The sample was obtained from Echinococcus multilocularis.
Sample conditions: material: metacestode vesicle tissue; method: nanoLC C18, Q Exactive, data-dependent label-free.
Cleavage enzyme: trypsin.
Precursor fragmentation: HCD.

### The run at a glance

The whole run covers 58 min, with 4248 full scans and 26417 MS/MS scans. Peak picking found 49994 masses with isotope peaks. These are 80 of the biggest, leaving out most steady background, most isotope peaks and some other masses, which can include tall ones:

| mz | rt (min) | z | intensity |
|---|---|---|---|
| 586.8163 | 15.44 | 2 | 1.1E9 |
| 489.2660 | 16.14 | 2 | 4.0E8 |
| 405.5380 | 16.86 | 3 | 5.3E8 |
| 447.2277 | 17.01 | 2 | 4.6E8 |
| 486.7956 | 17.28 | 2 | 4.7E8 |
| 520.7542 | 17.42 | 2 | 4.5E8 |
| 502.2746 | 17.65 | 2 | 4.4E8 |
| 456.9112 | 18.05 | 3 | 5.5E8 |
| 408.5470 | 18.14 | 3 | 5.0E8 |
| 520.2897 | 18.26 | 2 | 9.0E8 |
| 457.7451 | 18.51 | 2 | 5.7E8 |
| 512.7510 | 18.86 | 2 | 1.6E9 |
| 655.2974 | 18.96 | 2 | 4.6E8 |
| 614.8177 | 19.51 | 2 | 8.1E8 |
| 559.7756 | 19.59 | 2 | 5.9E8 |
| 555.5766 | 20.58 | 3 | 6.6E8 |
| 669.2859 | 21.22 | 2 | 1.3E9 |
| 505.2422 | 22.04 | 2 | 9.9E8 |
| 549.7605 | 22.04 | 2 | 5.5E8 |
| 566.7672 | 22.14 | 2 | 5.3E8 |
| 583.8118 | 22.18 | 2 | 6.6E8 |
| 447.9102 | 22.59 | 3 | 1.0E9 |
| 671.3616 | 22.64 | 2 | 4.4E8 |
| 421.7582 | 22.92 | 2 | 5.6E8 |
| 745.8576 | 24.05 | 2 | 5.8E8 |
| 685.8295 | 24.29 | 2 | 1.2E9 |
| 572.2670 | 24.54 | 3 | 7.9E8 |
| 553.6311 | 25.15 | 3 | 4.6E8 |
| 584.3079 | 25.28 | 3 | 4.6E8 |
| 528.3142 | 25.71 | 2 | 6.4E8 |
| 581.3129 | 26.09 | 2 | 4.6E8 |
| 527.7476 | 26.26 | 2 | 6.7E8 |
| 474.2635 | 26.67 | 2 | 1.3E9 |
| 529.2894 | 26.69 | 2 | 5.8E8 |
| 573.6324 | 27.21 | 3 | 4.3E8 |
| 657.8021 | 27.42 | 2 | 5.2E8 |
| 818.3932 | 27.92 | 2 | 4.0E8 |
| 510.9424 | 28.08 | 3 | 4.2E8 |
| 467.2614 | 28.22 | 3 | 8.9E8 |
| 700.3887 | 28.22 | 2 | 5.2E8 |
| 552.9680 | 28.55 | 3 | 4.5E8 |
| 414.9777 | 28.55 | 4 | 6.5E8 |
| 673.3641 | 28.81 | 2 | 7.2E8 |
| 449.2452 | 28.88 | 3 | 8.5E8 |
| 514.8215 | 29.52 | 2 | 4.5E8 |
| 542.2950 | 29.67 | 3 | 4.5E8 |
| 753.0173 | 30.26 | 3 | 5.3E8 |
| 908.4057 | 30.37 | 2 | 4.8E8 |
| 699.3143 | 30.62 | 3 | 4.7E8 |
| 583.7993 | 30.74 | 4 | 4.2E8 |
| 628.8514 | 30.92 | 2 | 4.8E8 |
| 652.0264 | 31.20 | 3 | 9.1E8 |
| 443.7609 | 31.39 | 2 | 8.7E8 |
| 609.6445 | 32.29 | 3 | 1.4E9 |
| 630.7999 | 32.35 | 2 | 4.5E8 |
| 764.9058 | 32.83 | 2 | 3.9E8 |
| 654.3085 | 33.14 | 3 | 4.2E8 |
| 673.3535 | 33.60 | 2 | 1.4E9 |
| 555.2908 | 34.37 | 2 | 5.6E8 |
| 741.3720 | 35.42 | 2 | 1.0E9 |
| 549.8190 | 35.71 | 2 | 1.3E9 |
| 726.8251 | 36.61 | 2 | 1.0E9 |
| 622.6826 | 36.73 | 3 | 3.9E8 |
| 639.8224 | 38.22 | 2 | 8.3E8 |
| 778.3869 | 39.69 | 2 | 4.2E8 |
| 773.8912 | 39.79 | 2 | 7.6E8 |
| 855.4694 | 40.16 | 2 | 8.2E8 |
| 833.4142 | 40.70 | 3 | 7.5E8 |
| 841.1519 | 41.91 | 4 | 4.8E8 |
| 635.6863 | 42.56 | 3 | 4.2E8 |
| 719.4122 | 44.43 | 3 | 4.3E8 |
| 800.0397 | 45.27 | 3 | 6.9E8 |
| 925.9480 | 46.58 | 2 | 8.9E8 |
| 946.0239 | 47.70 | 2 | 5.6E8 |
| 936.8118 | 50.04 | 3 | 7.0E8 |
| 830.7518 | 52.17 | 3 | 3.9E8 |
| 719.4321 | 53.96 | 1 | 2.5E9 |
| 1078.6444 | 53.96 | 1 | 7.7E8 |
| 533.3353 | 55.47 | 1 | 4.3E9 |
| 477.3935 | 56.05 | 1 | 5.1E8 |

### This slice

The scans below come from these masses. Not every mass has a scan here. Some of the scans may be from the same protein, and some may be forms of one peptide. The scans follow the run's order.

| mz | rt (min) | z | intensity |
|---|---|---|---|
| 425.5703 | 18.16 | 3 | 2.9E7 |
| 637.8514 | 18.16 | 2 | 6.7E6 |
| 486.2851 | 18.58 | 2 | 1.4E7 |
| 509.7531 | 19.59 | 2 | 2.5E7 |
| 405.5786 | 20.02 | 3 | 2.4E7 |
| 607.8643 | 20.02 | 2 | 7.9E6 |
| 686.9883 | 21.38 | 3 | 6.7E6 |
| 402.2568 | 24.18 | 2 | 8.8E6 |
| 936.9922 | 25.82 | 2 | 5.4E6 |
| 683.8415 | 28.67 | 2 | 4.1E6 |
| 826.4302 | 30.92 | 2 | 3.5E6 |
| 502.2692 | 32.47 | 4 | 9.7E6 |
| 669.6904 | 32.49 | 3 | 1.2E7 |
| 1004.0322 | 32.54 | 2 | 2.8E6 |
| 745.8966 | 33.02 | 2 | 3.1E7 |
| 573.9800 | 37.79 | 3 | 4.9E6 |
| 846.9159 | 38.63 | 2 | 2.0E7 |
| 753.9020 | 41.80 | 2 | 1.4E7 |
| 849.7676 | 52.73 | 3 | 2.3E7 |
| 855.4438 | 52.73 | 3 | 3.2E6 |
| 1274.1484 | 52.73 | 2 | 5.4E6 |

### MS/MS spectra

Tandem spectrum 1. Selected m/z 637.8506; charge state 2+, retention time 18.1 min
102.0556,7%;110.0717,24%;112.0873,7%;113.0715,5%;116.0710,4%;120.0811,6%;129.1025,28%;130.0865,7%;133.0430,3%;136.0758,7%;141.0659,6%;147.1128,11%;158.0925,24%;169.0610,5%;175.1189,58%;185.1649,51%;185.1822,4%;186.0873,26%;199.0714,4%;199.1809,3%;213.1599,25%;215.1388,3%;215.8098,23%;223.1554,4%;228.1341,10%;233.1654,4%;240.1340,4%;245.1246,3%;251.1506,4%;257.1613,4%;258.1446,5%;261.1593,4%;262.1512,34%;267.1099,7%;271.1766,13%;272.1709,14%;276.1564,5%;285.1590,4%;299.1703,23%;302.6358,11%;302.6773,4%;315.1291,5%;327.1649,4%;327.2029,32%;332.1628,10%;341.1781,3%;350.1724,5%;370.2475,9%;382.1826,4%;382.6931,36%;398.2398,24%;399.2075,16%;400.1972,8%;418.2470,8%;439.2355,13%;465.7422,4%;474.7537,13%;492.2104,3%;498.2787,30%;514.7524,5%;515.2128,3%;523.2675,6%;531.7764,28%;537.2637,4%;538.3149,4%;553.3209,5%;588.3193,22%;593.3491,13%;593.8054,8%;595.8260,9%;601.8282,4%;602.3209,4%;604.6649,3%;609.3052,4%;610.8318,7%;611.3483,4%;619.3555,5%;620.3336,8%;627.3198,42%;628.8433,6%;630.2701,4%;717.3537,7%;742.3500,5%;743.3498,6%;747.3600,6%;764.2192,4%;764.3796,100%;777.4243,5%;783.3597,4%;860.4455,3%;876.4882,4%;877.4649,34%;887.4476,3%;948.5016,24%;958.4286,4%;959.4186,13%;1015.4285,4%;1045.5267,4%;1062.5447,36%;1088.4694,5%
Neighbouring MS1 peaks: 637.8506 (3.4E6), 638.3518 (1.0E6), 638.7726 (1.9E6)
Fragment ions: 102.0556 -> immonium E | 110.0717 -> immonium H | 112.0873 -> immonium R-NH3 | 158.0925 -> y1-NH3 | 175.1189 -> y1 | 185.1649 -> a2 | 186.0873 -> int NA | 213.1599 -> b2 | 223.1554 -> int LH-CO | 228.1341 -> int LN | 245.1246 -> y2-NH3 | 251.1506 -> int LH | 262.1512 -> y2 | 267.1099 -> int HE | 299.1703 -> int LNA | 327.2029 -> b3 | 370.2475 -> a4 | 382.1826 -> y3-NH3 | 382.6931 -> y6++ | 398.2398 -> b4 | 399.2075 -> y3 | 439.2355 -> y7++ | 474.7537 -> y8++ | 498.2787 -> y4 | 523.2675 -> y9-NH3++ | 531.7764 -> y9++ | 588.3193 -> y10++ | 609.3052 -> y5-H2O | 627.3198 -> y5 | 628.8433 -> precursor-H2O++ | 747.3600 -> y6-NH3 | 764.3796 -> y6 | 777.4243 -> b7 | 860.4455 -> y7-NH3 | 876.4882 -> b8 | 877.4649 -> y7 | 948.5016 -> y8 | 1045.5267 -> y9-NH3 | 1062.5447 -> y9
Peptide: VLNALHEVHSR (prob. 0.99)
From: glutamine--fructose-6-phosphate transaminase (isomerizing) (EmuJ_000097800, A0A087VYF2)

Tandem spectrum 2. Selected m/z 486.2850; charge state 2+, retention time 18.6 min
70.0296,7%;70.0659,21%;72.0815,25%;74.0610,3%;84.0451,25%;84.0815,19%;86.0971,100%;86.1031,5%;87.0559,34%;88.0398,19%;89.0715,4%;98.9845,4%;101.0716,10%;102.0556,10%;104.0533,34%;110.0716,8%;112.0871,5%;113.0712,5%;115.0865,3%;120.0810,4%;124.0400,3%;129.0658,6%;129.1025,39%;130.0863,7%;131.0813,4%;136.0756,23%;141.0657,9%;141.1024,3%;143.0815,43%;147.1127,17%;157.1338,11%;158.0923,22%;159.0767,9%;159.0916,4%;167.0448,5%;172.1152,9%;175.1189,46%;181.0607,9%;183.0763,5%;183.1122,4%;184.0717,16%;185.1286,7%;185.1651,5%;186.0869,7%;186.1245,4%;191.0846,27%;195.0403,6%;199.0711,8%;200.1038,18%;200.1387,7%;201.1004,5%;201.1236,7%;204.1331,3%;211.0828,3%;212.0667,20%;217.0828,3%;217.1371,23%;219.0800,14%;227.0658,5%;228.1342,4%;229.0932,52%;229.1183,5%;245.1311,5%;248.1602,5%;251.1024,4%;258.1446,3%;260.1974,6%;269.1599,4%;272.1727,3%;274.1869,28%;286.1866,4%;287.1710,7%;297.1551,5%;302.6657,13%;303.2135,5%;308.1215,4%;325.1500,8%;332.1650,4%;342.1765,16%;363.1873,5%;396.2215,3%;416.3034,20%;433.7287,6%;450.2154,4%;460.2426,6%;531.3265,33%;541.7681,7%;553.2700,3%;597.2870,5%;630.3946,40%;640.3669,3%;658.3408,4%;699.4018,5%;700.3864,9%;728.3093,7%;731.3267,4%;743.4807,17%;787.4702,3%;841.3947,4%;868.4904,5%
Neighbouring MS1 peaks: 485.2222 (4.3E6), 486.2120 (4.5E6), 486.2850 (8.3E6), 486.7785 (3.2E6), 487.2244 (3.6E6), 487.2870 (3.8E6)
Fragment ions: 72.0815 -> immonium V | 84.0815 -> immonium K-NH3 | 86.0971 -> immonium L/I | 87.0559 -> a1 | 88.0398 -> immonium D | 112.0871 -> immonium R-NH3 | 158.0923 -> y1-NH3 | 175.1189 -> y1 | 201.1004 -> a2 | 211.0828 -> b2-H2O | 212.0667 -> b2-NH3 | 229.0932 -> b2 | 286.1866 -> y2-NH3 | 303.2135 -> y2 | 325.1500 -> b3-NH3 | 342.1765 -> b3 | 416.3034 -> y3 | 531.3265 -> y4 | 630.3946 -> y5 | 743.4807 -> y6
Peptide: NNLVDIKR (prob. 0.99)
From: glutamine--fructose-6-phosphate transaminase (isomerizing) (EmuJ_000097800, A0A087VYF2)

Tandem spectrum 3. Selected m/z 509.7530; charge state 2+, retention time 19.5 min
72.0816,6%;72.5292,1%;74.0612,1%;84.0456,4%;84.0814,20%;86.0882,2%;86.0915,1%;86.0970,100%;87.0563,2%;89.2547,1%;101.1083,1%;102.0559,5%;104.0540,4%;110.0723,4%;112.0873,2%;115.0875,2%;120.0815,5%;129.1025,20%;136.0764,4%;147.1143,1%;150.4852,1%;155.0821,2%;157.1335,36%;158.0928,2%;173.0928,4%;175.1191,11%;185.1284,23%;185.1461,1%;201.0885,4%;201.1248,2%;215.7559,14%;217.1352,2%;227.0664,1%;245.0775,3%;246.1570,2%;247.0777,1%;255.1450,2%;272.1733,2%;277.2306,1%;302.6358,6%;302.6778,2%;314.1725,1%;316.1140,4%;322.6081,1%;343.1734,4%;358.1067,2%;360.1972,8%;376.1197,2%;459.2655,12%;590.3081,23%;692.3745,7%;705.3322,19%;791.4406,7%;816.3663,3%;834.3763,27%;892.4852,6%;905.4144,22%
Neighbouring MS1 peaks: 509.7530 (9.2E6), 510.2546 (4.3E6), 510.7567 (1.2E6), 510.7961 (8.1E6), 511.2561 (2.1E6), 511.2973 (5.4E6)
Fragment ions: 72.0816 -> immonium V | 84.0456 -> immonium E-H2O | 86.0970 -> immonium L/I | 87.0563 -> immonium N | 102.0559 -> immonium E | 104.0540 -> immonium M | 112.0873 -> immonium R-NH3 | 157.1335 -> a2 | 158.0928 -> y1-NH3 | 173.0928 -> int AE-CO | 175.1191 -> y1 | 185.1284 -> b2 | 201.0885 -> int AE | 227.0664 -> int ED-H2O | 245.0775 -> int ED | 246.1570 -> y2 | 314.1725 -> b3 | 316.1140 -> int AED | 343.1734 -> y3-NH3 | 358.1067 -> int EDM-H2O | 360.1972 -> y3 | 376.1197 -> int EDM | 459.2655 -> y4 | 590.3081 -> y5 | 705.3322 -> y6 | 816.3663 -> y7-H2O | 834.3763 -> y7 | 905.4144 -> y8
Peptide: IAEDMVNAR (prob. 0.99)
From: glutamine--fructose-6-phosphate transaminase (isomerizing) (EmuJ_000097800, A0A087VYF2)

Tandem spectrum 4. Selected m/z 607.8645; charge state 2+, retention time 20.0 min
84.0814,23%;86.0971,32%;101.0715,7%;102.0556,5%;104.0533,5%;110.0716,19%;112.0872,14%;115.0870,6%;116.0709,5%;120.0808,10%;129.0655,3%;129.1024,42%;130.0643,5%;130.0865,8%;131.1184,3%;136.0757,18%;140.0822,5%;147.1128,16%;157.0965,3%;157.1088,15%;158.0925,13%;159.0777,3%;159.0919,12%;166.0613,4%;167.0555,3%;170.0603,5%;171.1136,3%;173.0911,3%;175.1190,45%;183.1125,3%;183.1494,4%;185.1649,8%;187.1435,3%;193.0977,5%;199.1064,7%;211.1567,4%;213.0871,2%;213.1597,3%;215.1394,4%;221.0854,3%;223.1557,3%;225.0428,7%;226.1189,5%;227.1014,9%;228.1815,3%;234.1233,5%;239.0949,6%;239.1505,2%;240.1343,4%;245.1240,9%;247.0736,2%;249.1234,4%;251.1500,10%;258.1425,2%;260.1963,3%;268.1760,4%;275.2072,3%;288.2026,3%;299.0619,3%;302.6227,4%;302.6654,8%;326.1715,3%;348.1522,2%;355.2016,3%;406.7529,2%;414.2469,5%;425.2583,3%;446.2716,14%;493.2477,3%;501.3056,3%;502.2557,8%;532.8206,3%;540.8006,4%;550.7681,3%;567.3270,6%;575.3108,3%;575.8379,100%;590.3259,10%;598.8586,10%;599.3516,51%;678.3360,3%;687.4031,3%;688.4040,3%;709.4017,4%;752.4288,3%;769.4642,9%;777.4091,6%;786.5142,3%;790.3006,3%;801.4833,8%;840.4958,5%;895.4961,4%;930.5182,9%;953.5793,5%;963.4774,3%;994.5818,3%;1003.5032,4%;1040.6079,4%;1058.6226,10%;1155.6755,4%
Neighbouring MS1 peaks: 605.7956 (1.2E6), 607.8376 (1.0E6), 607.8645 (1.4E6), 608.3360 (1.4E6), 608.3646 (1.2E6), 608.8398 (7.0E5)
Fragment ions: 84.0814 -> immonium K-NH3 | 86.0971 -> immonium L/I | 102.0556 -> immonium E | 112.0872 -> immonium R-NH3 | 157.1088 -> y1-H2O | 158.0925 -> y1-NH3 | 175.1190 -> y1 | 245.1240 -> y2-NH3 | 268.1760 -> b2-NH3 | 414.2469 -> b3 | 446.2716 -> y4 | 575.3108 -> y5 | 598.8586 -> precursor-H2O++ | 599.3516 -> precursor-NH3++ | 688.4040 -> y6 | 752.4288 -> b6-NH3 | 769.4642 -> b6 | 801.4833 -> y7 | 840.4958 -> b7 | 930.5182 -> y8 | 953.5793 -> b8 | 1040.6079 -> b9 | 1058.6226 -> y9
Peptide: RKEIIEALSR (prob. 0.99)
From: glutamine--fructose-6-phosphate transaminase (isomerizing) (EmuJ_000097800, A0A087VYF2)

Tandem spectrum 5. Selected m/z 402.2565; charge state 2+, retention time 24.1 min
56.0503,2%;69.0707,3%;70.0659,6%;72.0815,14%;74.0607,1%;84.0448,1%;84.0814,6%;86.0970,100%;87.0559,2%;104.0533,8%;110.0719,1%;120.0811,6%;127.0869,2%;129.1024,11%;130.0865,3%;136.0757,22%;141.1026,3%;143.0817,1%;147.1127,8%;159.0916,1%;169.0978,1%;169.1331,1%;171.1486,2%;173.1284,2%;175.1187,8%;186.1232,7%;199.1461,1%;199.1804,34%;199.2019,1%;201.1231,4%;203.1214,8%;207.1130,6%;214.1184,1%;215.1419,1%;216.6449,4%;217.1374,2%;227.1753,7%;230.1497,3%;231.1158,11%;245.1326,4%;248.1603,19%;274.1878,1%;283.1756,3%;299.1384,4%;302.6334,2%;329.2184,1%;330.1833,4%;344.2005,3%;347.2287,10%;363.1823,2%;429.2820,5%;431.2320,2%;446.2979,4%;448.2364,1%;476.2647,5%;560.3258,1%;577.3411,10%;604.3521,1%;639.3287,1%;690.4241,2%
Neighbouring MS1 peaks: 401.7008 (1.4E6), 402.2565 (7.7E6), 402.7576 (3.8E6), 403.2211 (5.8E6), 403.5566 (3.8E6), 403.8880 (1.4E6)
Fragment ions: 72.0815 -> immonium V | 74.0607 -> immonium T | 84.0814 -> immonium K-NH3 | 86.0970 -> immonium L/I | 104.0533 -> immonium M | 129.1024 -> y1-H2O | 130.0865 -> y1-NH3 | 147.1127 -> y1 | 171.1486 -> int VV-CO | 173.1284 -> int VT-CO | 199.1461 -> int VV | 199.1804 -> a2 | 201.1231 -> int VT | 203.1214 -> int MV-CO | 215.1419 -> y4-NH3++ | 217.1374 -> int IM-CO | 227.1753 -> b2 | 230.1497 -> y2-H2O | 231.1158 -> int MV | 245.1326 -> int IM | 248.1603 -> y2 | 329.2184 -> y3-H2O | 330.1833 -> int MVV | 344.2005 -> int IMV | 347.2287 -> y3 | 431.2320 -> int MVVT | 446.2979 -> y4 | 577.3411 -> y5 | 690.4241 -> y6
Peptide: IIMVVTK (prob. 0.99)
From: glutamine--fructose-6-phosphate transaminase (isomerizing) (EmuJ_000097800, A0A087VYF2)

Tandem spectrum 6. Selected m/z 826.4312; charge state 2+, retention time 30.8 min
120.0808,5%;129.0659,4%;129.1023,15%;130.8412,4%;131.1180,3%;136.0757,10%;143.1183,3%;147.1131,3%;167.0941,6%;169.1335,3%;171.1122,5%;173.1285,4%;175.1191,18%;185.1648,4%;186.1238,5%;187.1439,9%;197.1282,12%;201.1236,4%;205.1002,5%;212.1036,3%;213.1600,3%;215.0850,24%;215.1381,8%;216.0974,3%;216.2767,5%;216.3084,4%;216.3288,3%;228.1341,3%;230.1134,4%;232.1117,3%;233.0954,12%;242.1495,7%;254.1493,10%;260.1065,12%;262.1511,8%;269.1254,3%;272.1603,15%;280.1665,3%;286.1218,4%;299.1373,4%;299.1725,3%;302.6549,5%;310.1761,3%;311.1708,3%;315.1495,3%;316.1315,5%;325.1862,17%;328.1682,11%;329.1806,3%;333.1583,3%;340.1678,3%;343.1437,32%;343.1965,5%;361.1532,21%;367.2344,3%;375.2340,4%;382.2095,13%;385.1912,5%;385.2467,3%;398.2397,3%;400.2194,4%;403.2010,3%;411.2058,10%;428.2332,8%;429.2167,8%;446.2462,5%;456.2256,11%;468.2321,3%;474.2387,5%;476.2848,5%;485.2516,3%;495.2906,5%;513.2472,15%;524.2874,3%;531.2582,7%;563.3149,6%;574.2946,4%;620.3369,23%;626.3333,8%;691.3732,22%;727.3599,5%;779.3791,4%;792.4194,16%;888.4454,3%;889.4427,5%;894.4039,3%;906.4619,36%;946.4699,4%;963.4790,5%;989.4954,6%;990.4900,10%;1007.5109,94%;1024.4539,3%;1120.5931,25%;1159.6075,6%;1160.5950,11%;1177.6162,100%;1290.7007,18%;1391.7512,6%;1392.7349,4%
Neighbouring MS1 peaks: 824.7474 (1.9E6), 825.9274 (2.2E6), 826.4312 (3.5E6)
Fragment ions: 129.0659 -> b2 | 143.1183 -> int LG-CO | 171.1122 -> int LG | 173.1285 -> int LS-CO | 175.1191 -> y1 | 187.1439 -> int TL-CO | 197.1282 -> int TL-H2O | 201.1236 -> int LS | 205.1002 -> int MT-CO | 212.1036 -> int TAG-H2O | 215.0850 -> int MT-H2O | 215.1381 -> int TL | 216.0974 -> int TN | 230.1134 -> int TAG | 232.1117 -> a3 | 233.0954 -> int MT | 254.1493 -> int TLG-H2O | 260.1065 -> b3 | 262.1511 -> y2 | 272.1603 -> int TLG | 311.1708 -> int ITN-H2O | 329.1806 -> int ITN | 333.1583 -> a4 | 343.1437 -> b4-H2O | 361.1532 -> b4 | 375.2340 -> y3 | 385.2467 -> int TLGI | 403.2010 -> int MTLG | 446.2462 -> a5 | 456.2256 -> b5-H2O | 474.2387 -> b5 | 476.2848 -> y4 | 513.2472 -> b6-H2O | 531.2582 -> b6 | 563.3149 -> y5 | 620.3369 -> y6 | 626.3333 -> b7-H2O | 691.3732 -> y7 | 792.4194 -> y8 | 888.4454 -> y9-H2O | 889.4427 -> y9-NH3 | 906.4619 -> y9 | 989.4954 -> y10-H2O | 990.4900 -> y10-NH3 | 1007.5109 -> y10 | 1120.5931 -> y11 | 1159.6075 -> y12-H2O | 1160.5950 -> y12-NH3 | 1177.6162 -> y12 | 1290.7007 -> y13 | 1391.7512 -> y14
Peptide: GAMTLGITNTAGSTLSR isolated at M+1 (prob. 0.99)
From: glutamine--fructose-6-phosphate transaminase (isomerizing) (EmuJ_000097800, A0A087VYF2)

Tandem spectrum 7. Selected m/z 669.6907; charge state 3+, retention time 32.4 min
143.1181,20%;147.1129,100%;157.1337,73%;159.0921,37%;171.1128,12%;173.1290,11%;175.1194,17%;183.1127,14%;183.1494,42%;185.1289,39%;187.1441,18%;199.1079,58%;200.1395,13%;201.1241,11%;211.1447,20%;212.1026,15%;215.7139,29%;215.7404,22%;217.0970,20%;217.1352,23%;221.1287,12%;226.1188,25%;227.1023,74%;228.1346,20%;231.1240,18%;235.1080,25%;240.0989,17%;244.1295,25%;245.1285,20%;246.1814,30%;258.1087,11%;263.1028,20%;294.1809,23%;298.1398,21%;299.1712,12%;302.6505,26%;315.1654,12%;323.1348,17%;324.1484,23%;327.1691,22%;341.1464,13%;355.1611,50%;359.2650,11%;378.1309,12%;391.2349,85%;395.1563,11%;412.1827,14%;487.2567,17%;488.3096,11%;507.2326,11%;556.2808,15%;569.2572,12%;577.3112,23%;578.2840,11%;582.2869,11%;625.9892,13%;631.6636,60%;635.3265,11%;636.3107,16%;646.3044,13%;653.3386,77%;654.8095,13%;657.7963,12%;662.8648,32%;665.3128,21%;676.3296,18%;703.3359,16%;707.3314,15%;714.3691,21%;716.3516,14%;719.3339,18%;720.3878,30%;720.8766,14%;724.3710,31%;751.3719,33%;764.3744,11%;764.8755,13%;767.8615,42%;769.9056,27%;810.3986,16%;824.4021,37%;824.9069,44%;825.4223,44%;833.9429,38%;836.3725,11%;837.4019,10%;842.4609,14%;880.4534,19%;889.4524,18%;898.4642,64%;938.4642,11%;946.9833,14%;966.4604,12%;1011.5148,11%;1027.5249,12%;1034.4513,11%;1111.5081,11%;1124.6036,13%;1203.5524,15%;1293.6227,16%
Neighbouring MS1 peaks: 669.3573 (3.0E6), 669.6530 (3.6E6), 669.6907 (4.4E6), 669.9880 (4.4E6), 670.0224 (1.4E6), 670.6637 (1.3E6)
Fragment ions: 147.1129 -> y1 | 183.1494 -> a2 | 211.1447 -> b2 | 246.1814 -> y2 | 355.1611 -> int PEQ | 359.2650 -> y3 | 488.3096 -> y4 | 569.2572 -> int PEQVD | 631.6636 -> y16+++ | 662.8648 -> y11++ | 665.3128 -> b6-NH3 | 769.9056 -> y13++ | 824.4021 -> b14++ | 824.9069 -> b14++ isotope | 825.4223 -> y14-NH3++ | 833.9429 -> y14++ | 889.4524 -> y15-H2O++ | 898.4642 -> y15++ | 946.9833 -> y16++ | 1011.5148 -> y8 | 1124.6036 -> y9
Peptide: LPEQVDSILHRDDEIVK isolated at M+1 (prob. 0.99)
From: glutamine--fructose-6-phosphate transaminase (isomerizing) (EmuJ_000097800, A0A087VYF2)

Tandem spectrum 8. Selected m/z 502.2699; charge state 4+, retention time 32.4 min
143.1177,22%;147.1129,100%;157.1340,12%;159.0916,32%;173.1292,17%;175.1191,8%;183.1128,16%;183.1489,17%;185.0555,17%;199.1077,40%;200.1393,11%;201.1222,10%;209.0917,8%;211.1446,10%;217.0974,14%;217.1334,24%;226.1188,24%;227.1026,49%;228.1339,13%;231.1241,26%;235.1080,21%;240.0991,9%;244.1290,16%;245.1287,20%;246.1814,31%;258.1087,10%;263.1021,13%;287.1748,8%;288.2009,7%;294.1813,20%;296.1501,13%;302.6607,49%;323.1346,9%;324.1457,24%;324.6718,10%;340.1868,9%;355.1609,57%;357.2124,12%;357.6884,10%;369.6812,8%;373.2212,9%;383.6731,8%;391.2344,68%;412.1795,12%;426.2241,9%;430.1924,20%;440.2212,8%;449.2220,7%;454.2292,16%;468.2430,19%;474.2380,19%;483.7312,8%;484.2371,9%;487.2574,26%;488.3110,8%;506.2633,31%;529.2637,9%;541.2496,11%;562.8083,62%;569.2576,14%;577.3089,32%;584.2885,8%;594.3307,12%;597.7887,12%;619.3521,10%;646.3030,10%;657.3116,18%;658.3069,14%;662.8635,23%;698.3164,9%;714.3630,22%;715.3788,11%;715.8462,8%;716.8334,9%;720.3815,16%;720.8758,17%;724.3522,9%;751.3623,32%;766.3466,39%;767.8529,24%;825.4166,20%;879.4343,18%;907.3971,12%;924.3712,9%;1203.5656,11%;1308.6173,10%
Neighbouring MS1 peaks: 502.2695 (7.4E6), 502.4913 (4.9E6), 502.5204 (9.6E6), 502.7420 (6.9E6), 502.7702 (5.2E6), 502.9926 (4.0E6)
Fragment ions: 147.1129 -> y1 | 183.1489 -> a2 | 211.1446 -> b2 | 246.1814 -> y2 | 340.1868 -> b3 | 355.1609 -> int PEQ | 430.1924 -> int QVDS | 454.2292 -> int PEQV | 468.2430 -> b4 | 488.3110 -> y4 | 506.2633 -> y8++ | 562.8083 -> y9++ | 569.2576 -> int PEQVD | 619.3521 -> y10++ | 662.8635 -> y11++ | 720.3815 -> y12++ | 751.3623 -> b7-H2O | 825.4166 -> y14-NH3++
Peptide: LPEQVDSILHRDDEIVK (prob. 0.99)
From: glutamine--fructose-6-phosphate transaminase (isomerizing) (EmuJ_000097800, A0A087VYF2)

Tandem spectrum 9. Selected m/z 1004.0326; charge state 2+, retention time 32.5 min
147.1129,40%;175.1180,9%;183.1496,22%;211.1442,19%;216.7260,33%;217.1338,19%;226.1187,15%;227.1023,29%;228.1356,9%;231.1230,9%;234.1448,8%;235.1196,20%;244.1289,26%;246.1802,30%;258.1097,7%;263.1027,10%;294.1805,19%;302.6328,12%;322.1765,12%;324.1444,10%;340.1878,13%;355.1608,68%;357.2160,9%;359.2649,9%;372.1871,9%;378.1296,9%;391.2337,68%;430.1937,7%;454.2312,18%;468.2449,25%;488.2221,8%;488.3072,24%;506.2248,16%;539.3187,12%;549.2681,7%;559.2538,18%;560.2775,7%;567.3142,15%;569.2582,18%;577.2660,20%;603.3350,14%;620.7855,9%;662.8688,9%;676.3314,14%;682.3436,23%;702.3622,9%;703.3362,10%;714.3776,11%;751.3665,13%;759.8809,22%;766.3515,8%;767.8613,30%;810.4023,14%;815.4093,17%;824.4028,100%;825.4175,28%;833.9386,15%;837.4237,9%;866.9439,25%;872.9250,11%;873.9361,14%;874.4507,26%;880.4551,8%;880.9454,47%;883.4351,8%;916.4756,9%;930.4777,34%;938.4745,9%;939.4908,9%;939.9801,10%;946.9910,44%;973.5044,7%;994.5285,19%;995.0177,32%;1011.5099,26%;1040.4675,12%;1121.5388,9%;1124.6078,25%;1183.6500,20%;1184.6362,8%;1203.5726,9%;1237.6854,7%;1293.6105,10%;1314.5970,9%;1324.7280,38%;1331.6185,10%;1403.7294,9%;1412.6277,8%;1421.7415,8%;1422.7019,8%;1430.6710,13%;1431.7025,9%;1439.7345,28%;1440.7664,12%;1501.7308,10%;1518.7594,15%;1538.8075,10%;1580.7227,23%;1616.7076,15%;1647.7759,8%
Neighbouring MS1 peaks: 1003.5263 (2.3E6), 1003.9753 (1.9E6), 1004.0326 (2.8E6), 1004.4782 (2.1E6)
Fragment ions: 147.1129 -> y1 | 183.1496 -> a2 | 211.1442 -> b2 | 227.1023 -> int PE | 228.1356 -> int QV | 246.1802 -> y2 | 258.1097 -> int EQ | 322.1765 -> b3-H2O | 340.1878 -> b3 | 355.1608 -> int PEQ | 359.2649 -> y3 | 430.1937 -> int QVDS | 454.2312 -> int PEQV | 468.2449 -> b4 | 488.3072 -> y4 | 539.3187 -> a5 | 567.3142 -> b5 | 569.2582 -> int PEQVD | 603.3350 -> y5 | 662.8688 -> y11++ | 682.3436 -> b6 | 702.3622 -> b12++ | 751.3665 -> b7-H2O | 759.8809 -> b13++ | 815.4093 -> b14-H2O++ | 824.4028 -> b14++ | 825.4175 -> y14-NH3++ | 833.9386 -> y14++ | 874.4507 -> y7 | 880.9454 -> b15++ | 930.4777 -> b16++ | 938.4745 -> y16-NH3++ | 946.9910 -> y16++ | 994.5285 -> precursor-H2O++ | 995.0177 -> precursor-NH3++ | 1011.5099 -> y8 | 1124.6078 -> y9 | 1237.6854 -> y10 | 1324.7280 -> y11 | 1403.7294 -> b12 | 1421.7415 -> y12-H2O | 1422.7019 -> y12-NH3 | 1439.7345 -> y12 | 1501.7308 -> b13-NH3 | 1518.7594 -> b13 | 1538.8075 -> y13 | 1647.7759 -> b14
Peptide: LPEQVDSILHRDDEIVK isolated at M+1 (prob. 0.99)
From: glutamine--fructose-6-phosphate transaminase (isomerizing) (EmuJ_000097800, A0A087VYF2)

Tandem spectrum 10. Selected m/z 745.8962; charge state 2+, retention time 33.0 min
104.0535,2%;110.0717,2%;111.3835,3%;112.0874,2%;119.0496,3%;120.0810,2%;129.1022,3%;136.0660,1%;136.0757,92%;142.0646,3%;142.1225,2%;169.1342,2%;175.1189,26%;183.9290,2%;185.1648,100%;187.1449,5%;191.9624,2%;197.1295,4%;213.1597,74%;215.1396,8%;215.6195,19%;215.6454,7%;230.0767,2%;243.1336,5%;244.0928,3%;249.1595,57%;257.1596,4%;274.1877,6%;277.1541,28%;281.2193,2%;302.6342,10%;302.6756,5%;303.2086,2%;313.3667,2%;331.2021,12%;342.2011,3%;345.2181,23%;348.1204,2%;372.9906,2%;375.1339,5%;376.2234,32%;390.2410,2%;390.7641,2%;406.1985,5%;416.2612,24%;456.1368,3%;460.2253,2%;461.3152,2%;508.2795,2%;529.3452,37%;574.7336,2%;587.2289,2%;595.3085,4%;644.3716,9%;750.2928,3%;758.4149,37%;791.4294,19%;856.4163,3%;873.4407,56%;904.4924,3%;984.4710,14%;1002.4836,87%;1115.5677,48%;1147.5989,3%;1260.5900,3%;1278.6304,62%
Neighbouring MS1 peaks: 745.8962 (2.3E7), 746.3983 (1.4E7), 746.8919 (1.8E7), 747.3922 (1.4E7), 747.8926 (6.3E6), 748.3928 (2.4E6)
Fragment ions: 112.0874 -> immonium R-NH3 | 136.0757 -> immonium Y | 175.1189 -> y1 | 185.1648 -> a2 | 213.1597 -> b2 | 230.0767 -> int DN | 243.1336 -> int LE | 249.1595 -> int IY-CO | 257.1596 -> y2-NH3 | 274.1877 -> y2 | 277.1541 -> int IY | 376.2234 -> b3 | 390.2410 -> int IYL | 406.1985 -> int YLE | 416.2612 -> y4 | 529.3452 -> y5 | 644.3716 -> y6 | 758.4149 -> y7 | 856.4163 -> y8-NH3 | 873.4407 -> y8 | 984.4710 -> y9-H2O | 1002.4836 -> y9 | 1115.5677 -> y10 | 1278.6304 -> y11
Peptide: VIYLEDNDIAAVR (prob. 0.99)
From: glutamine--fructose-6-phosphate transaminase (isomerizing) (EmuJ_000097800, A0A087VYF2)
Looks chimeric with: LTMDQIPVSYPTK, charge 2, m/z 746.89; its peaks: 215.1396 -> b2 | 508.2795 -> y4 | 595.3085 -> y5 | 791.4294 -> y7 | 1147.5989 -> y10

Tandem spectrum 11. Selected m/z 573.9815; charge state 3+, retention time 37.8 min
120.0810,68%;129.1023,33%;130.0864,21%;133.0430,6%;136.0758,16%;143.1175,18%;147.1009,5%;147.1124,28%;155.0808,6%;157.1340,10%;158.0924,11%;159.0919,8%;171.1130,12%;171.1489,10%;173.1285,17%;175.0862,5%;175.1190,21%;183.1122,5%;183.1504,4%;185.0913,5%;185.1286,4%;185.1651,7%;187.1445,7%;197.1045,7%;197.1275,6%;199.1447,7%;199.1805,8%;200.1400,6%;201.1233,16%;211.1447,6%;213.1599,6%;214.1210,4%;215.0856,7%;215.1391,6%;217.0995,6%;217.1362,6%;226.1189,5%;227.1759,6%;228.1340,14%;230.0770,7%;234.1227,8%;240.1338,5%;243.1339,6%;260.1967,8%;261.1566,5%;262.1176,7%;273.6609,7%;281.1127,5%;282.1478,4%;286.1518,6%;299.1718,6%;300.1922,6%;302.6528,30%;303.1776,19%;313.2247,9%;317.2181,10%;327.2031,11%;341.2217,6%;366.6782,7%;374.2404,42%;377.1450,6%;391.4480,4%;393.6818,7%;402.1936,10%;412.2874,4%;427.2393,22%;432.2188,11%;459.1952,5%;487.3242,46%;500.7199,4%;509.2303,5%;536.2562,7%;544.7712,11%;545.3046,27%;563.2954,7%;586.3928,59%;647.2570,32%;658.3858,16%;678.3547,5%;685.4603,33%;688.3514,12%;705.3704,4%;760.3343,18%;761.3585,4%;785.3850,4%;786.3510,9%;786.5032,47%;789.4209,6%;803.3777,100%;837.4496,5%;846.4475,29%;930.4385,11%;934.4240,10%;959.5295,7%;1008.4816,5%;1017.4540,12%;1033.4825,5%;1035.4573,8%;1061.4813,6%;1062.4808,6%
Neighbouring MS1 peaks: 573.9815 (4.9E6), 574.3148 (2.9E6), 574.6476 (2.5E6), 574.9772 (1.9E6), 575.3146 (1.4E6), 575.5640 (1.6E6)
Fragment ions: 120.0810 -> immonium F | 129.1023 -> y1-H2O | 130.0864 -> y1-NH3 | 143.1175 -> int LG-CO | 147.1124 -> y1 | 171.1130 -> int LG | 171.1489 -> int VV-CO | 173.1285 -> int TV-CO | 183.1122 -> int TV-H2O | 185.1651 -> int VL-CO | 197.1045 -> b2-NH3 | 199.1447 -> int VV | 201.1233 -> int TV | 213.1599 -> int VL | 214.1210 -> b4++ | 228.1340 -> int LGG | 230.0770 -> int ND | 234.1227 -> int NF-CO | 260.1967 -> y2 | 262.1176 -> int NF | 300.1922 -> y3-NH3 | 317.2181 -> y3 | 327.2031 -> int VLGG | 374.2404 -> y4 | 377.1450 -> int FND | 393.6818 -> b7-NH3++ | 402.1936 -> b7++ | 427.2393 -> b4 | 459.1952 -> b8-NH3++ | 487.3242 -> y5 | 509.2303 -> b9-H2O++ | 586.3928 -> y6 | 685.4603 -> y7 | 688.3514 -> b6 | 786.3510 -> b7-NH3 | 786.5032 -> y8 | 803.3777 -> b7 | 934.4240 -> b8 | 1017.4540 -> b9-H2O | 1035.4573 -> b9
Peptide: GRVNFNDMTVVLGGIK (prob. 0.99)
From: glutamine--fructose-6-phosphate transaminase (isomerizing) (EmuJ_000097800, A0A087VYF2)

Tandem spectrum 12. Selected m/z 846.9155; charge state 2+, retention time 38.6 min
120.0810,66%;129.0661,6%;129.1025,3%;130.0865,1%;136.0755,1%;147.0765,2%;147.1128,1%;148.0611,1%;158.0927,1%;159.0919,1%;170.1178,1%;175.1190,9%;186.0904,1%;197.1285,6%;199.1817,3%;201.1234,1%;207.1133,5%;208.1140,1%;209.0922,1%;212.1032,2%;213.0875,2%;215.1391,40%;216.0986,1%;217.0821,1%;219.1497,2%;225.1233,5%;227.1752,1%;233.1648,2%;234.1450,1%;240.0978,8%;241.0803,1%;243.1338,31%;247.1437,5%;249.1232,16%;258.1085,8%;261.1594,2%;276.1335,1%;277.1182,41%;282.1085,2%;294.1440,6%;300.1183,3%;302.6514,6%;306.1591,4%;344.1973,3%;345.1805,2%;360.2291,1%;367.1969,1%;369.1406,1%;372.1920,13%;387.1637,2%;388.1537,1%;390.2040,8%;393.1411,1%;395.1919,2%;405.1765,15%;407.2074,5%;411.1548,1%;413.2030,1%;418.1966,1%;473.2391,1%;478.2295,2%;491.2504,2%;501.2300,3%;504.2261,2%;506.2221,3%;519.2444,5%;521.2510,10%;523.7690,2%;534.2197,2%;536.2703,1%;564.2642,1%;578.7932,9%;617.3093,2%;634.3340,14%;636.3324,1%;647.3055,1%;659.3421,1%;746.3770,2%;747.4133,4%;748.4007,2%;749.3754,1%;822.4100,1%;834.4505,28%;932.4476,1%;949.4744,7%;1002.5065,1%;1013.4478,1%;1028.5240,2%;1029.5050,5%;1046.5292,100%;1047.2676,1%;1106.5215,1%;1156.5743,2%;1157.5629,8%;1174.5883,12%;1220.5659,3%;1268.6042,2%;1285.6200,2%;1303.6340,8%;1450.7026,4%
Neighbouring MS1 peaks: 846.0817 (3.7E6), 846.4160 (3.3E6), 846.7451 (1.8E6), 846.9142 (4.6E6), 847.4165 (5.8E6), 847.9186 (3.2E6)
Fragment ions: 120.0810 -> immonium F | 158.0927 -> y1-NH3 | 175.1190 -> y1 | 199.1817 -> int IL-CO | 201.1234 -> int SI | 213.0875 -> int PD | 215.1391 -> a2 | 216.0986 -> int NT | 225.1233 -> b2-H2O | 227.1752 -> int IL | 233.1648 -> int IF-CO | 240.0978 -> int EQ-H2O | 243.1338 -> b2 | 249.1232 -> int FE-CO | 258.1085 -> int EQ | 261.1594 -> int IF | 277.1182 -> int FE | 282.1085 -> int PDS-H2O | 300.1183 -> int PDS | 306.1591 -> y2 | 372.1920 -> b3-H2O | 387.1637 -> int FEQ-H2O | 390.2040 -> b3 | 405.1765 -> int FEQ | 407.2074 -> y3 | 413.2030 -> int PDSI | 491.2504 -> a4 | 501.2300 -> b4-H2O | 504.2261 -> y4-NH3 | 519.2444 -> b4 | 521.2510 -> y4 | 523.7690 -> y9++ | 578.7932 -> y10-H2O++ | 617.3093 -> y5-NH3 | 634.3340 -> y5 | 647.3055 -> b5 | 747.4133 -> y6 | 834.4505 -> y7 | 932.4476 -> y8-NH3 | 949.4744 -> y8 | 1028.5240 -> y9-H2O | 1029.5050 -> y9-NH3 | 1046.5292 -> y9 | 1156.5743 -> y10-H2O | 1157.5629 -> y10-NH3 | 1174.5883 -> y10 | 1285.6200 -> y11-H2O | 1303.6340 -> y11 | 1450.7026 -> y12
Peptide: EIFEQPDSILNTMR (prob. 0.99)
From: glutamine--fructose-6-phosphate transaminase (isomerizing) (EmuJ_000097800, A0A087VYF2)

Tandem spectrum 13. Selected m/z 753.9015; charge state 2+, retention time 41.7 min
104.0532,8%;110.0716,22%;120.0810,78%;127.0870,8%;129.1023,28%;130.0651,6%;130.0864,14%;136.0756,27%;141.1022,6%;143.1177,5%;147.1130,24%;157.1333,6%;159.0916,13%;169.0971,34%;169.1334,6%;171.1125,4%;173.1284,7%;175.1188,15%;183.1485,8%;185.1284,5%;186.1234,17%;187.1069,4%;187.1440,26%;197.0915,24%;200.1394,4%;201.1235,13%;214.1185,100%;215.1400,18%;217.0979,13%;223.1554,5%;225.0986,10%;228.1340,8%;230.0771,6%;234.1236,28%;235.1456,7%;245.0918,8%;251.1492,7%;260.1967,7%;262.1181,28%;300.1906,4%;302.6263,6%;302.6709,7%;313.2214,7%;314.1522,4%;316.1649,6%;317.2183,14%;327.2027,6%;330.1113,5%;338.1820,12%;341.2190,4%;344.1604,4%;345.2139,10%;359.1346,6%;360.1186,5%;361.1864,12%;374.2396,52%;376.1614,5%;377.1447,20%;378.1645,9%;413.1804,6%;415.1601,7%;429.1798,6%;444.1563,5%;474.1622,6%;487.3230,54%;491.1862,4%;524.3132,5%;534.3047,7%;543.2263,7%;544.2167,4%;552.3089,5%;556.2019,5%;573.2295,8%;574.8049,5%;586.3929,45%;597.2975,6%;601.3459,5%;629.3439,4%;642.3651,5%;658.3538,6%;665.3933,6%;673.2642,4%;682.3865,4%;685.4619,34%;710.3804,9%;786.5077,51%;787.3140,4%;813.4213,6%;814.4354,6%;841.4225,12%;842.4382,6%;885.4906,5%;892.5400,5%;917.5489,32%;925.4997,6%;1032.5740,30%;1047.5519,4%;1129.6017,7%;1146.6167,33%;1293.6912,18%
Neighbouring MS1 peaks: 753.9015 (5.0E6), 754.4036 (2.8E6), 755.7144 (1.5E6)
Relative to scan 11, the neutral mass is about 213.13 Da lighter. Recurring here: scan 11's y1, y2, y3, y4, y5, y6, y7 and y8.
Fragment ions: 104.0532 -> immonium M | 120.0810 -> immonium F | 129.1023 -> y1-H2O | 130.0864 -> y1-NH3 | 143.1177 -> int LG-CO | 147.1130 -> y1 | 171.1125 -> int LG | 173.1284 -> int TV-CO | 186.1234 -> a2 | 197.0915 -> b2-NH3 | 201.1235 -> int TV | 214.1185 -> b2 | 228.1340 -> int LGG | 230.0771 -> int ND | 234.1236 -> int NF-CO | 260.1967 -> y2 | 262.1181 -> int NF | 300.1906 -> y3-NH3 | 317.2183 -> y3 | 327.2027 -> int VLGG | 341.2190 -> int LGGI | 344.1604 -> b3-NH3 | 361.1864 -> b3 | 374.2396 -> y4 | 376.1614 -> int NFN | 377.1447 -> int FND | 487.3230 -> y5 | 491.1862 -> int NFND | 573.2295 -> b5-NH3 | 586.3929 -> y6 | 685.4619 -> y7 | 786.5077 -> y8 | 917.5489 -> y9 | 1032.5740 -> y10 | 1129.6017 -> y11-NH3 | 1146.6167 -> y11 | 1293.6912 -> y12
Peptide: VNFNDMTVVLGGIK (prob. 0.99)
From: glutamine--fructose-6-phosphate transaminase (isomerizing) (EmuJ_000097800, A0A087VYF2)

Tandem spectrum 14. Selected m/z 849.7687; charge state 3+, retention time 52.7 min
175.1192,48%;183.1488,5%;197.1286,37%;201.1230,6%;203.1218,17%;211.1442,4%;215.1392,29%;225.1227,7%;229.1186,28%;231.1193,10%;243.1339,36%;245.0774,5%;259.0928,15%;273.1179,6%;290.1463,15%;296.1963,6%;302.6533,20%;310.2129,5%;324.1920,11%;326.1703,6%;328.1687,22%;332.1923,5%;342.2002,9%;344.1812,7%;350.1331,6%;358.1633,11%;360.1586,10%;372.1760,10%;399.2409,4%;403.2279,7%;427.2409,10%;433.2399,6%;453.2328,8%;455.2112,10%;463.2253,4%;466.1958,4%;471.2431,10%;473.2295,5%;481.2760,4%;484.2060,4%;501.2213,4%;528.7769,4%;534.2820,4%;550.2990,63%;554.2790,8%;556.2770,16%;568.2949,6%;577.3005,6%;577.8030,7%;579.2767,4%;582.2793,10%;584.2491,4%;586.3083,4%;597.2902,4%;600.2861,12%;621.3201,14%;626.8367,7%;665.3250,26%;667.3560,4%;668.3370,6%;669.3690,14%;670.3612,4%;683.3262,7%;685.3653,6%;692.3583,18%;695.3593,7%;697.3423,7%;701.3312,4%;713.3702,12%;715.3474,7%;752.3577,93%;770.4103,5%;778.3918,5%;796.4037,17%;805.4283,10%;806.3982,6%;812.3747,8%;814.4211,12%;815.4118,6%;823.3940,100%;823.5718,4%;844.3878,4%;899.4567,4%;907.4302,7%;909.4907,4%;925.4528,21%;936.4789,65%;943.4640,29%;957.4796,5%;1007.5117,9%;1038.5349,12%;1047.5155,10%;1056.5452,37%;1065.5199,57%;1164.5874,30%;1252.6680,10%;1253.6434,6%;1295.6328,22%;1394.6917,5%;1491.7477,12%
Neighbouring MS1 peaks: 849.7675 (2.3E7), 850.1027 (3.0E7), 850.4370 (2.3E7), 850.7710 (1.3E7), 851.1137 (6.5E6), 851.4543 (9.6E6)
Fragment ions: 175.1192 -> y1 | 183.1488 -> int LP-CO | 197.1286 -> int PV | 201.1230 -> int VE-CO | 211.1442 -> int LP | 215.1392 -> a2 | 225.1227 -> b2-H2O | 229.1186 -> int VE | 243.1339 -> b2 | 259.0928 -> int EE | 273.1179 -> y2-NH3 | 290.1463 -> y2 | 310.2129 -> int LPV | 324.1920 -> b3-H2O | 326.1703 -> int ELT-H2O | 328.1687 -> int PVM | 342.2002 -> b3 | 344.1812 -> int ELT | 350.1331 -> int SDF | 358.1633 -> int VEE | 360.1586 -> int MVE | 372.1760 -> int EEL | 403.2279 -> y3 | 453.2328 -> b4-H2O | 471.2431 -> b4 | 550.2990 -> y4 | 556.2770 -> int PVMVE | 582.2793 -> b5-H2O | 600.2861 -> b5 | 665.3250 -> y5 | 695.3593 -> b6-H2O | 713.3702 -> b6 | 752.3577 -> y6 | 796.4037 -> b7-H2O | 814.4211 -> b7 | 823.3940 -> y7 | 925.4528 -> b8-H2O | 936.4789 -> y8 | 943.4640 -> b8 | 1038.5349 -> b9-H2O | 1047.5155 -> y9-H2O | 1056.5452 -> b9 | 1065.5199 -> y9 | 1164.5874 -> y10 | 1252.6680 -> b11 | 1295.6328 -> y11 | 1394.6917 -> y12 | 1491.7477 -> y13
Peptide: ELVEELTELPVMVELASDFLDR (prob. 0.99)
From: glutamine--fructose-6-phosphate transaminase (isomerizing) (EmuJ_000097800, A0A087VYF2)

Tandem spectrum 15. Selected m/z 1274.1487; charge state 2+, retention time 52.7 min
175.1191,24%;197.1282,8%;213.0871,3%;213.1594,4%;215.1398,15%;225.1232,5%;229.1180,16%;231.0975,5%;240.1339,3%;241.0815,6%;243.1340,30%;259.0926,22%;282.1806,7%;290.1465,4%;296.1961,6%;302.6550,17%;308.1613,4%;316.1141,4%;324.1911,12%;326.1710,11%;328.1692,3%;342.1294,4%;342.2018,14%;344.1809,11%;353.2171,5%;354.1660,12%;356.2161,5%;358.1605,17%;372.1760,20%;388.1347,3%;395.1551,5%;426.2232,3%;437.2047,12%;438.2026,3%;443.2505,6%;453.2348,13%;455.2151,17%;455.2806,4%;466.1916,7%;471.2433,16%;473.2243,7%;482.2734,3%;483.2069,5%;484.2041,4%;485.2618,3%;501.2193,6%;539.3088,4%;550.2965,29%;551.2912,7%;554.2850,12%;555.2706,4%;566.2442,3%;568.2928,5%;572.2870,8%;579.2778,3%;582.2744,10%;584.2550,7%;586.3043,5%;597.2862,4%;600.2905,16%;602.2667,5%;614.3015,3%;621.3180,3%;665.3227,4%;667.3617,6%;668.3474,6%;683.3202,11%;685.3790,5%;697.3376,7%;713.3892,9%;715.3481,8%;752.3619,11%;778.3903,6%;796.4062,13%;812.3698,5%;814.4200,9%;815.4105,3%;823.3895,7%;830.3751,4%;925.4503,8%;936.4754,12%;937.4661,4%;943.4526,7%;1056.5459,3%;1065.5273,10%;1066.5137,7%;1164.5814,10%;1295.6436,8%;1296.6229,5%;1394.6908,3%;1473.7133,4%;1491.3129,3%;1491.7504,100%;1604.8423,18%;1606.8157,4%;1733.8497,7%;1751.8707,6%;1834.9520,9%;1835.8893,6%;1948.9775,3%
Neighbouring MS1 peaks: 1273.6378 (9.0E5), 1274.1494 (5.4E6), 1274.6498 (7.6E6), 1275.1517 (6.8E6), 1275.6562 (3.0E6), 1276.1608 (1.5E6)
The same neutral mass as scan 14, at another charge and at about the same time. Shared peaks include that scan's y6, y7, y8, y9, y10, y11, y12 and y13.
Fragment ions: 175.1191 -> y1 | 197.1282 -> int PV | 213.0871 -> int TE-H2O | 213.1594 -> int LV | 215.1398 -> a2 | 225.1232 -> b2-H2O | 229.1180 -> int VE | 231.0975 -> int TE | 241.0815 -> int EE-H2O | 243.1340 -> b2 | 259.0926 -> int EE | 290.1465 -> y2 | 324.1911 -> b3-H2O | 326.1710 -> int ELT-H2O | 328.1692 -> int PVM | 342.2018 -> b3 | 344.1809 -> int ELT | 354.1660 -> int EEL-H2O | 358.1605 -> int VEE | 372.1760 -> int EEL | 443.2505 -> a4 | 453.2348 -> b4-H2O | 471.2433 -> b4 | 473.2243 -> int EELT | 550.2965 -> y4 | 582.2744 -> b5-H2O | 600.2905 -> b5 | 665.3227 -> y5 | 752.3619 -> y6 | 796.4062 -> b7-H2O | 814.4200 -> b7 | 823.3895 -> y7 | 925.4503 -> b8-H2O | 936.4754 -> y8 | 943.4526 -> b8 | 1056.5459 -> b9 | 1065.5273 -> y9 | 1164.5814 -> y10 | 1295.6436 -> y11 | 1394.6908 -> y12 | 1473.7133 -> y13-H2O | 1491.7504 -> y13 | 1604.8423 -> y14 | 1733.8497 -> y15 | 1834.9520 -> y16
Peptide: ELVEELTELPVMVELASDFLDR (prob. 0.99)
From: glutamine--fructose-6-phosphate transaminase (isomerizing) (EmuJ_000097800, A0A087VYF2)

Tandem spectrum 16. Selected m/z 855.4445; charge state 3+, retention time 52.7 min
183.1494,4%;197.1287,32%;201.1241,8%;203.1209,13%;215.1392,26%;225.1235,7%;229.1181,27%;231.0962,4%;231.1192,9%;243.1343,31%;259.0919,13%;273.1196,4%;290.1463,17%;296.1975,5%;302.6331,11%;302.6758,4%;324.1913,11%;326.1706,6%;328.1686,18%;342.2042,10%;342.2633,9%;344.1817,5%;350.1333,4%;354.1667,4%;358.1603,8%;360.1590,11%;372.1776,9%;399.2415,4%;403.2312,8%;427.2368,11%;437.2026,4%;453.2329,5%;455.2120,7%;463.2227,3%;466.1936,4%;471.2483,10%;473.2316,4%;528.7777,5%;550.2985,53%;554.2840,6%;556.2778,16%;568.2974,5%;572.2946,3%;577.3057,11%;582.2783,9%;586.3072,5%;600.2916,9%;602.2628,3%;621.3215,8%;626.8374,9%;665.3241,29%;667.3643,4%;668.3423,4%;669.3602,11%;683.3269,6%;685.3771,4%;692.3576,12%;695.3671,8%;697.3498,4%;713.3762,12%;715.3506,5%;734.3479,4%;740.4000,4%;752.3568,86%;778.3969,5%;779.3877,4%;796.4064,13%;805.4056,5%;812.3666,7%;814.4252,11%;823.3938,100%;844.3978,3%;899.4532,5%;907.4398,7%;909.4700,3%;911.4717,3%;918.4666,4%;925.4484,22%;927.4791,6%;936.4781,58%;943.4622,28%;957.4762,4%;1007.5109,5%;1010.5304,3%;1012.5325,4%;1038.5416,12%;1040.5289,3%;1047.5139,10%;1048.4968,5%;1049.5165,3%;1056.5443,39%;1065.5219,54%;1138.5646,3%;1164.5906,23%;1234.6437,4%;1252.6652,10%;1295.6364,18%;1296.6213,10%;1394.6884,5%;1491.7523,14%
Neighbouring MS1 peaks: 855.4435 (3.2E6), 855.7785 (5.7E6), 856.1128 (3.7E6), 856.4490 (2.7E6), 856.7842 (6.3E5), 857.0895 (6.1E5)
Fragment ions: 197.1287 -> int PV | 201.1241 -> int VE-CO | 215.1392 -> a2 | 225.1235 -> b2-H2O | 229.1181 -> int VE | 231.0962 -> int TE | 243.1343 -> b2 | 259.0919 -> int EE | 273.1196 -> y2-NH3 | 290.1463 -> y2 | 324.1913 -> b3-H2O | 326.1706 -> int ELT-H2O | 342.2042 -> b3 | 344.1817 -> int ELT | 350.1333 -> int SDF | 354.1667 -> int EEL-H2O | 358.1603 -> int VEE | 372.1776 -> int EEL | 403.2312 -> y3 | 453.2329 -> b4-H2O | 463.2227 -> int SDFL | 471.2483 -> b4 | 550.2985 -> y4 | 572.2946 -> a5 | 582.2783 -> b5-H2O | 600.2916 -> b5 | 665.3241 -> y5 | 685.3771 -> a6 | 695.3671 -> b6-H2O | 713.3762 -> b6 | 734.3479 -> y6-H2O | 752.3568 -> y6 | 796.4064 -> b7-H2O | 814.4252 -> b7 | 823.3938 -> y7 | 918.4666 -> y8-H2O | 925.4484 -> b8-H2O | 936.4781 -> y8 | 943.4622 -> b8 | 1038.5416 -> b9-H2O | 1047.5139 -> y9-H2O | 1048.4968 -> y9-NH3 | 1056.5443 -> b9 | 1065.5219 -> y9 | 1164.5906 -> y10 | 1234.6437 -> b11-H2O | 1252.6652 -> b11
Peptide: ELVEELTELPVM(+15.99)VELASDFLDR isolated at M+1 (prob. 0.90)
From: glutamine--fructose-6-phosphate transaminase (isomerizing) (EmuJ_000097800, A0A087VYF2)

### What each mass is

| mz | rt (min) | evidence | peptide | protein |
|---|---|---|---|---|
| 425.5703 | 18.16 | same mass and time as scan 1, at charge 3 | VLNALHEVHSR | glutamine--fructose-6-phosphate transaminase (isomerizing) (A0A087VYF2) |
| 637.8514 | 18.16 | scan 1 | VLNALHEVHSR | glutamine--fructose-6-phosphate transaminase (isomerizing) (A0A087VYF2) |
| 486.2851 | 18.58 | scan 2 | NNLVDIKR | glutamine--fructose-6-phosphate transaminase (isomerizing) (A0A087VYF2) |
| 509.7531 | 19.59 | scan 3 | IAEDMVNAR | glutamine--fructose-6-phosphate transaminase (isomerizing) (A0A087VYF2) |
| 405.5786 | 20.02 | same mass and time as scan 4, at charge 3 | RKEIIEALSR | glutamine--fructose-6-phosphate transaminase (isomerizing) (A0A087VYF2) |
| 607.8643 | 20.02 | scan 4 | RKEIIEALSR | glutamine--fructose-6-phosphate transaminase (isomerizing) (A0A087VYF2) |
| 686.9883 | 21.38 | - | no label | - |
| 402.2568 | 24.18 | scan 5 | IIMVVTK | glutamine--fructose-6-phosphate transaminase (isomerizing) (A0A087VYF2) |
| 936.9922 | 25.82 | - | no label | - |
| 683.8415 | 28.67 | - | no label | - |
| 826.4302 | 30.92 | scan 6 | GAMTLGITNTAGSTLSR isolated at M+1 | glutamine--fructose-6-phosphate transaminase (isomerizing) (A0A087VYF2) |
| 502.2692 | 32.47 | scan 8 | LPEQVDSILHRDDEIVK | glutamine--fructose-6-phosphate transaminase (isomerizing) (A0A087VYF2) |
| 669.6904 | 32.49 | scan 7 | LPEQVDSILHRDDEIVK isolated at M+1 | glutamine--fructose-6-phosphate transaminase (isomerizing) (A0A087VYF2) |
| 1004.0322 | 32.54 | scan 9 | LPEQVDSILHRDDEIVK isolated at M+1 | glutamine--fructose-6-phosphate transaminase (isomerizing) (A0A087VYF2) |
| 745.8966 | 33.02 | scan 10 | VIYLEDNDIAAVR | glutamine--fructose-6-phosphate transaminase (isomerizing) (A0A087VYF2) |
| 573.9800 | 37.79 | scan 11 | GRVNFNDMTVVLGGIK | glutamine--fructose-6-phosphate transaminase (isomerizing) (A0A087VYF2) |
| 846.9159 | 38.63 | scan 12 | EIFEQPDSILNTMR | glutamine--fructose-6-phosphate transaminase (isomerizing) (A0A087VYF2) |
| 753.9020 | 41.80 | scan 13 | VNFNDMTVVLGGIK | glutamine--fructose-6-phosphate transaminase (isomerizing) (A0A087VYF2) |
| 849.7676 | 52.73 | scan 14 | ELVEELTELPVMVELASDFLDR | glutamine--fructose-6-phosphate transaminase (isomerizing) (A0A087VYF2) |
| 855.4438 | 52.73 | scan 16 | ELVEELTELPVM(+15.99)VELASDFLDR isolated at M+1 | glutamine--fructose-6-phosphate transaminase (isomerizing) (A0A087VYF2) |
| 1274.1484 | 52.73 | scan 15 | ELVEELTELPVMVELASDFLDR | glutamine--fructose-6-phosphate transaminase (isomerizing) (A0A087VYF2) |

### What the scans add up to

- Scans 1, 2, 3, 4, 5, 6, 7, 8, 9, 10, 11, 12, 13, 14, 15 and 16: 12 peptides of glutamine--fructose-6-phosphate transaminase (isomerizing) (EmuJ_000097800, A0A087VYF2). These scans cover residues 298-310, 353-390, 411-432, 465-481, 528-563, 614-620 and 627-637 of its 707 residues.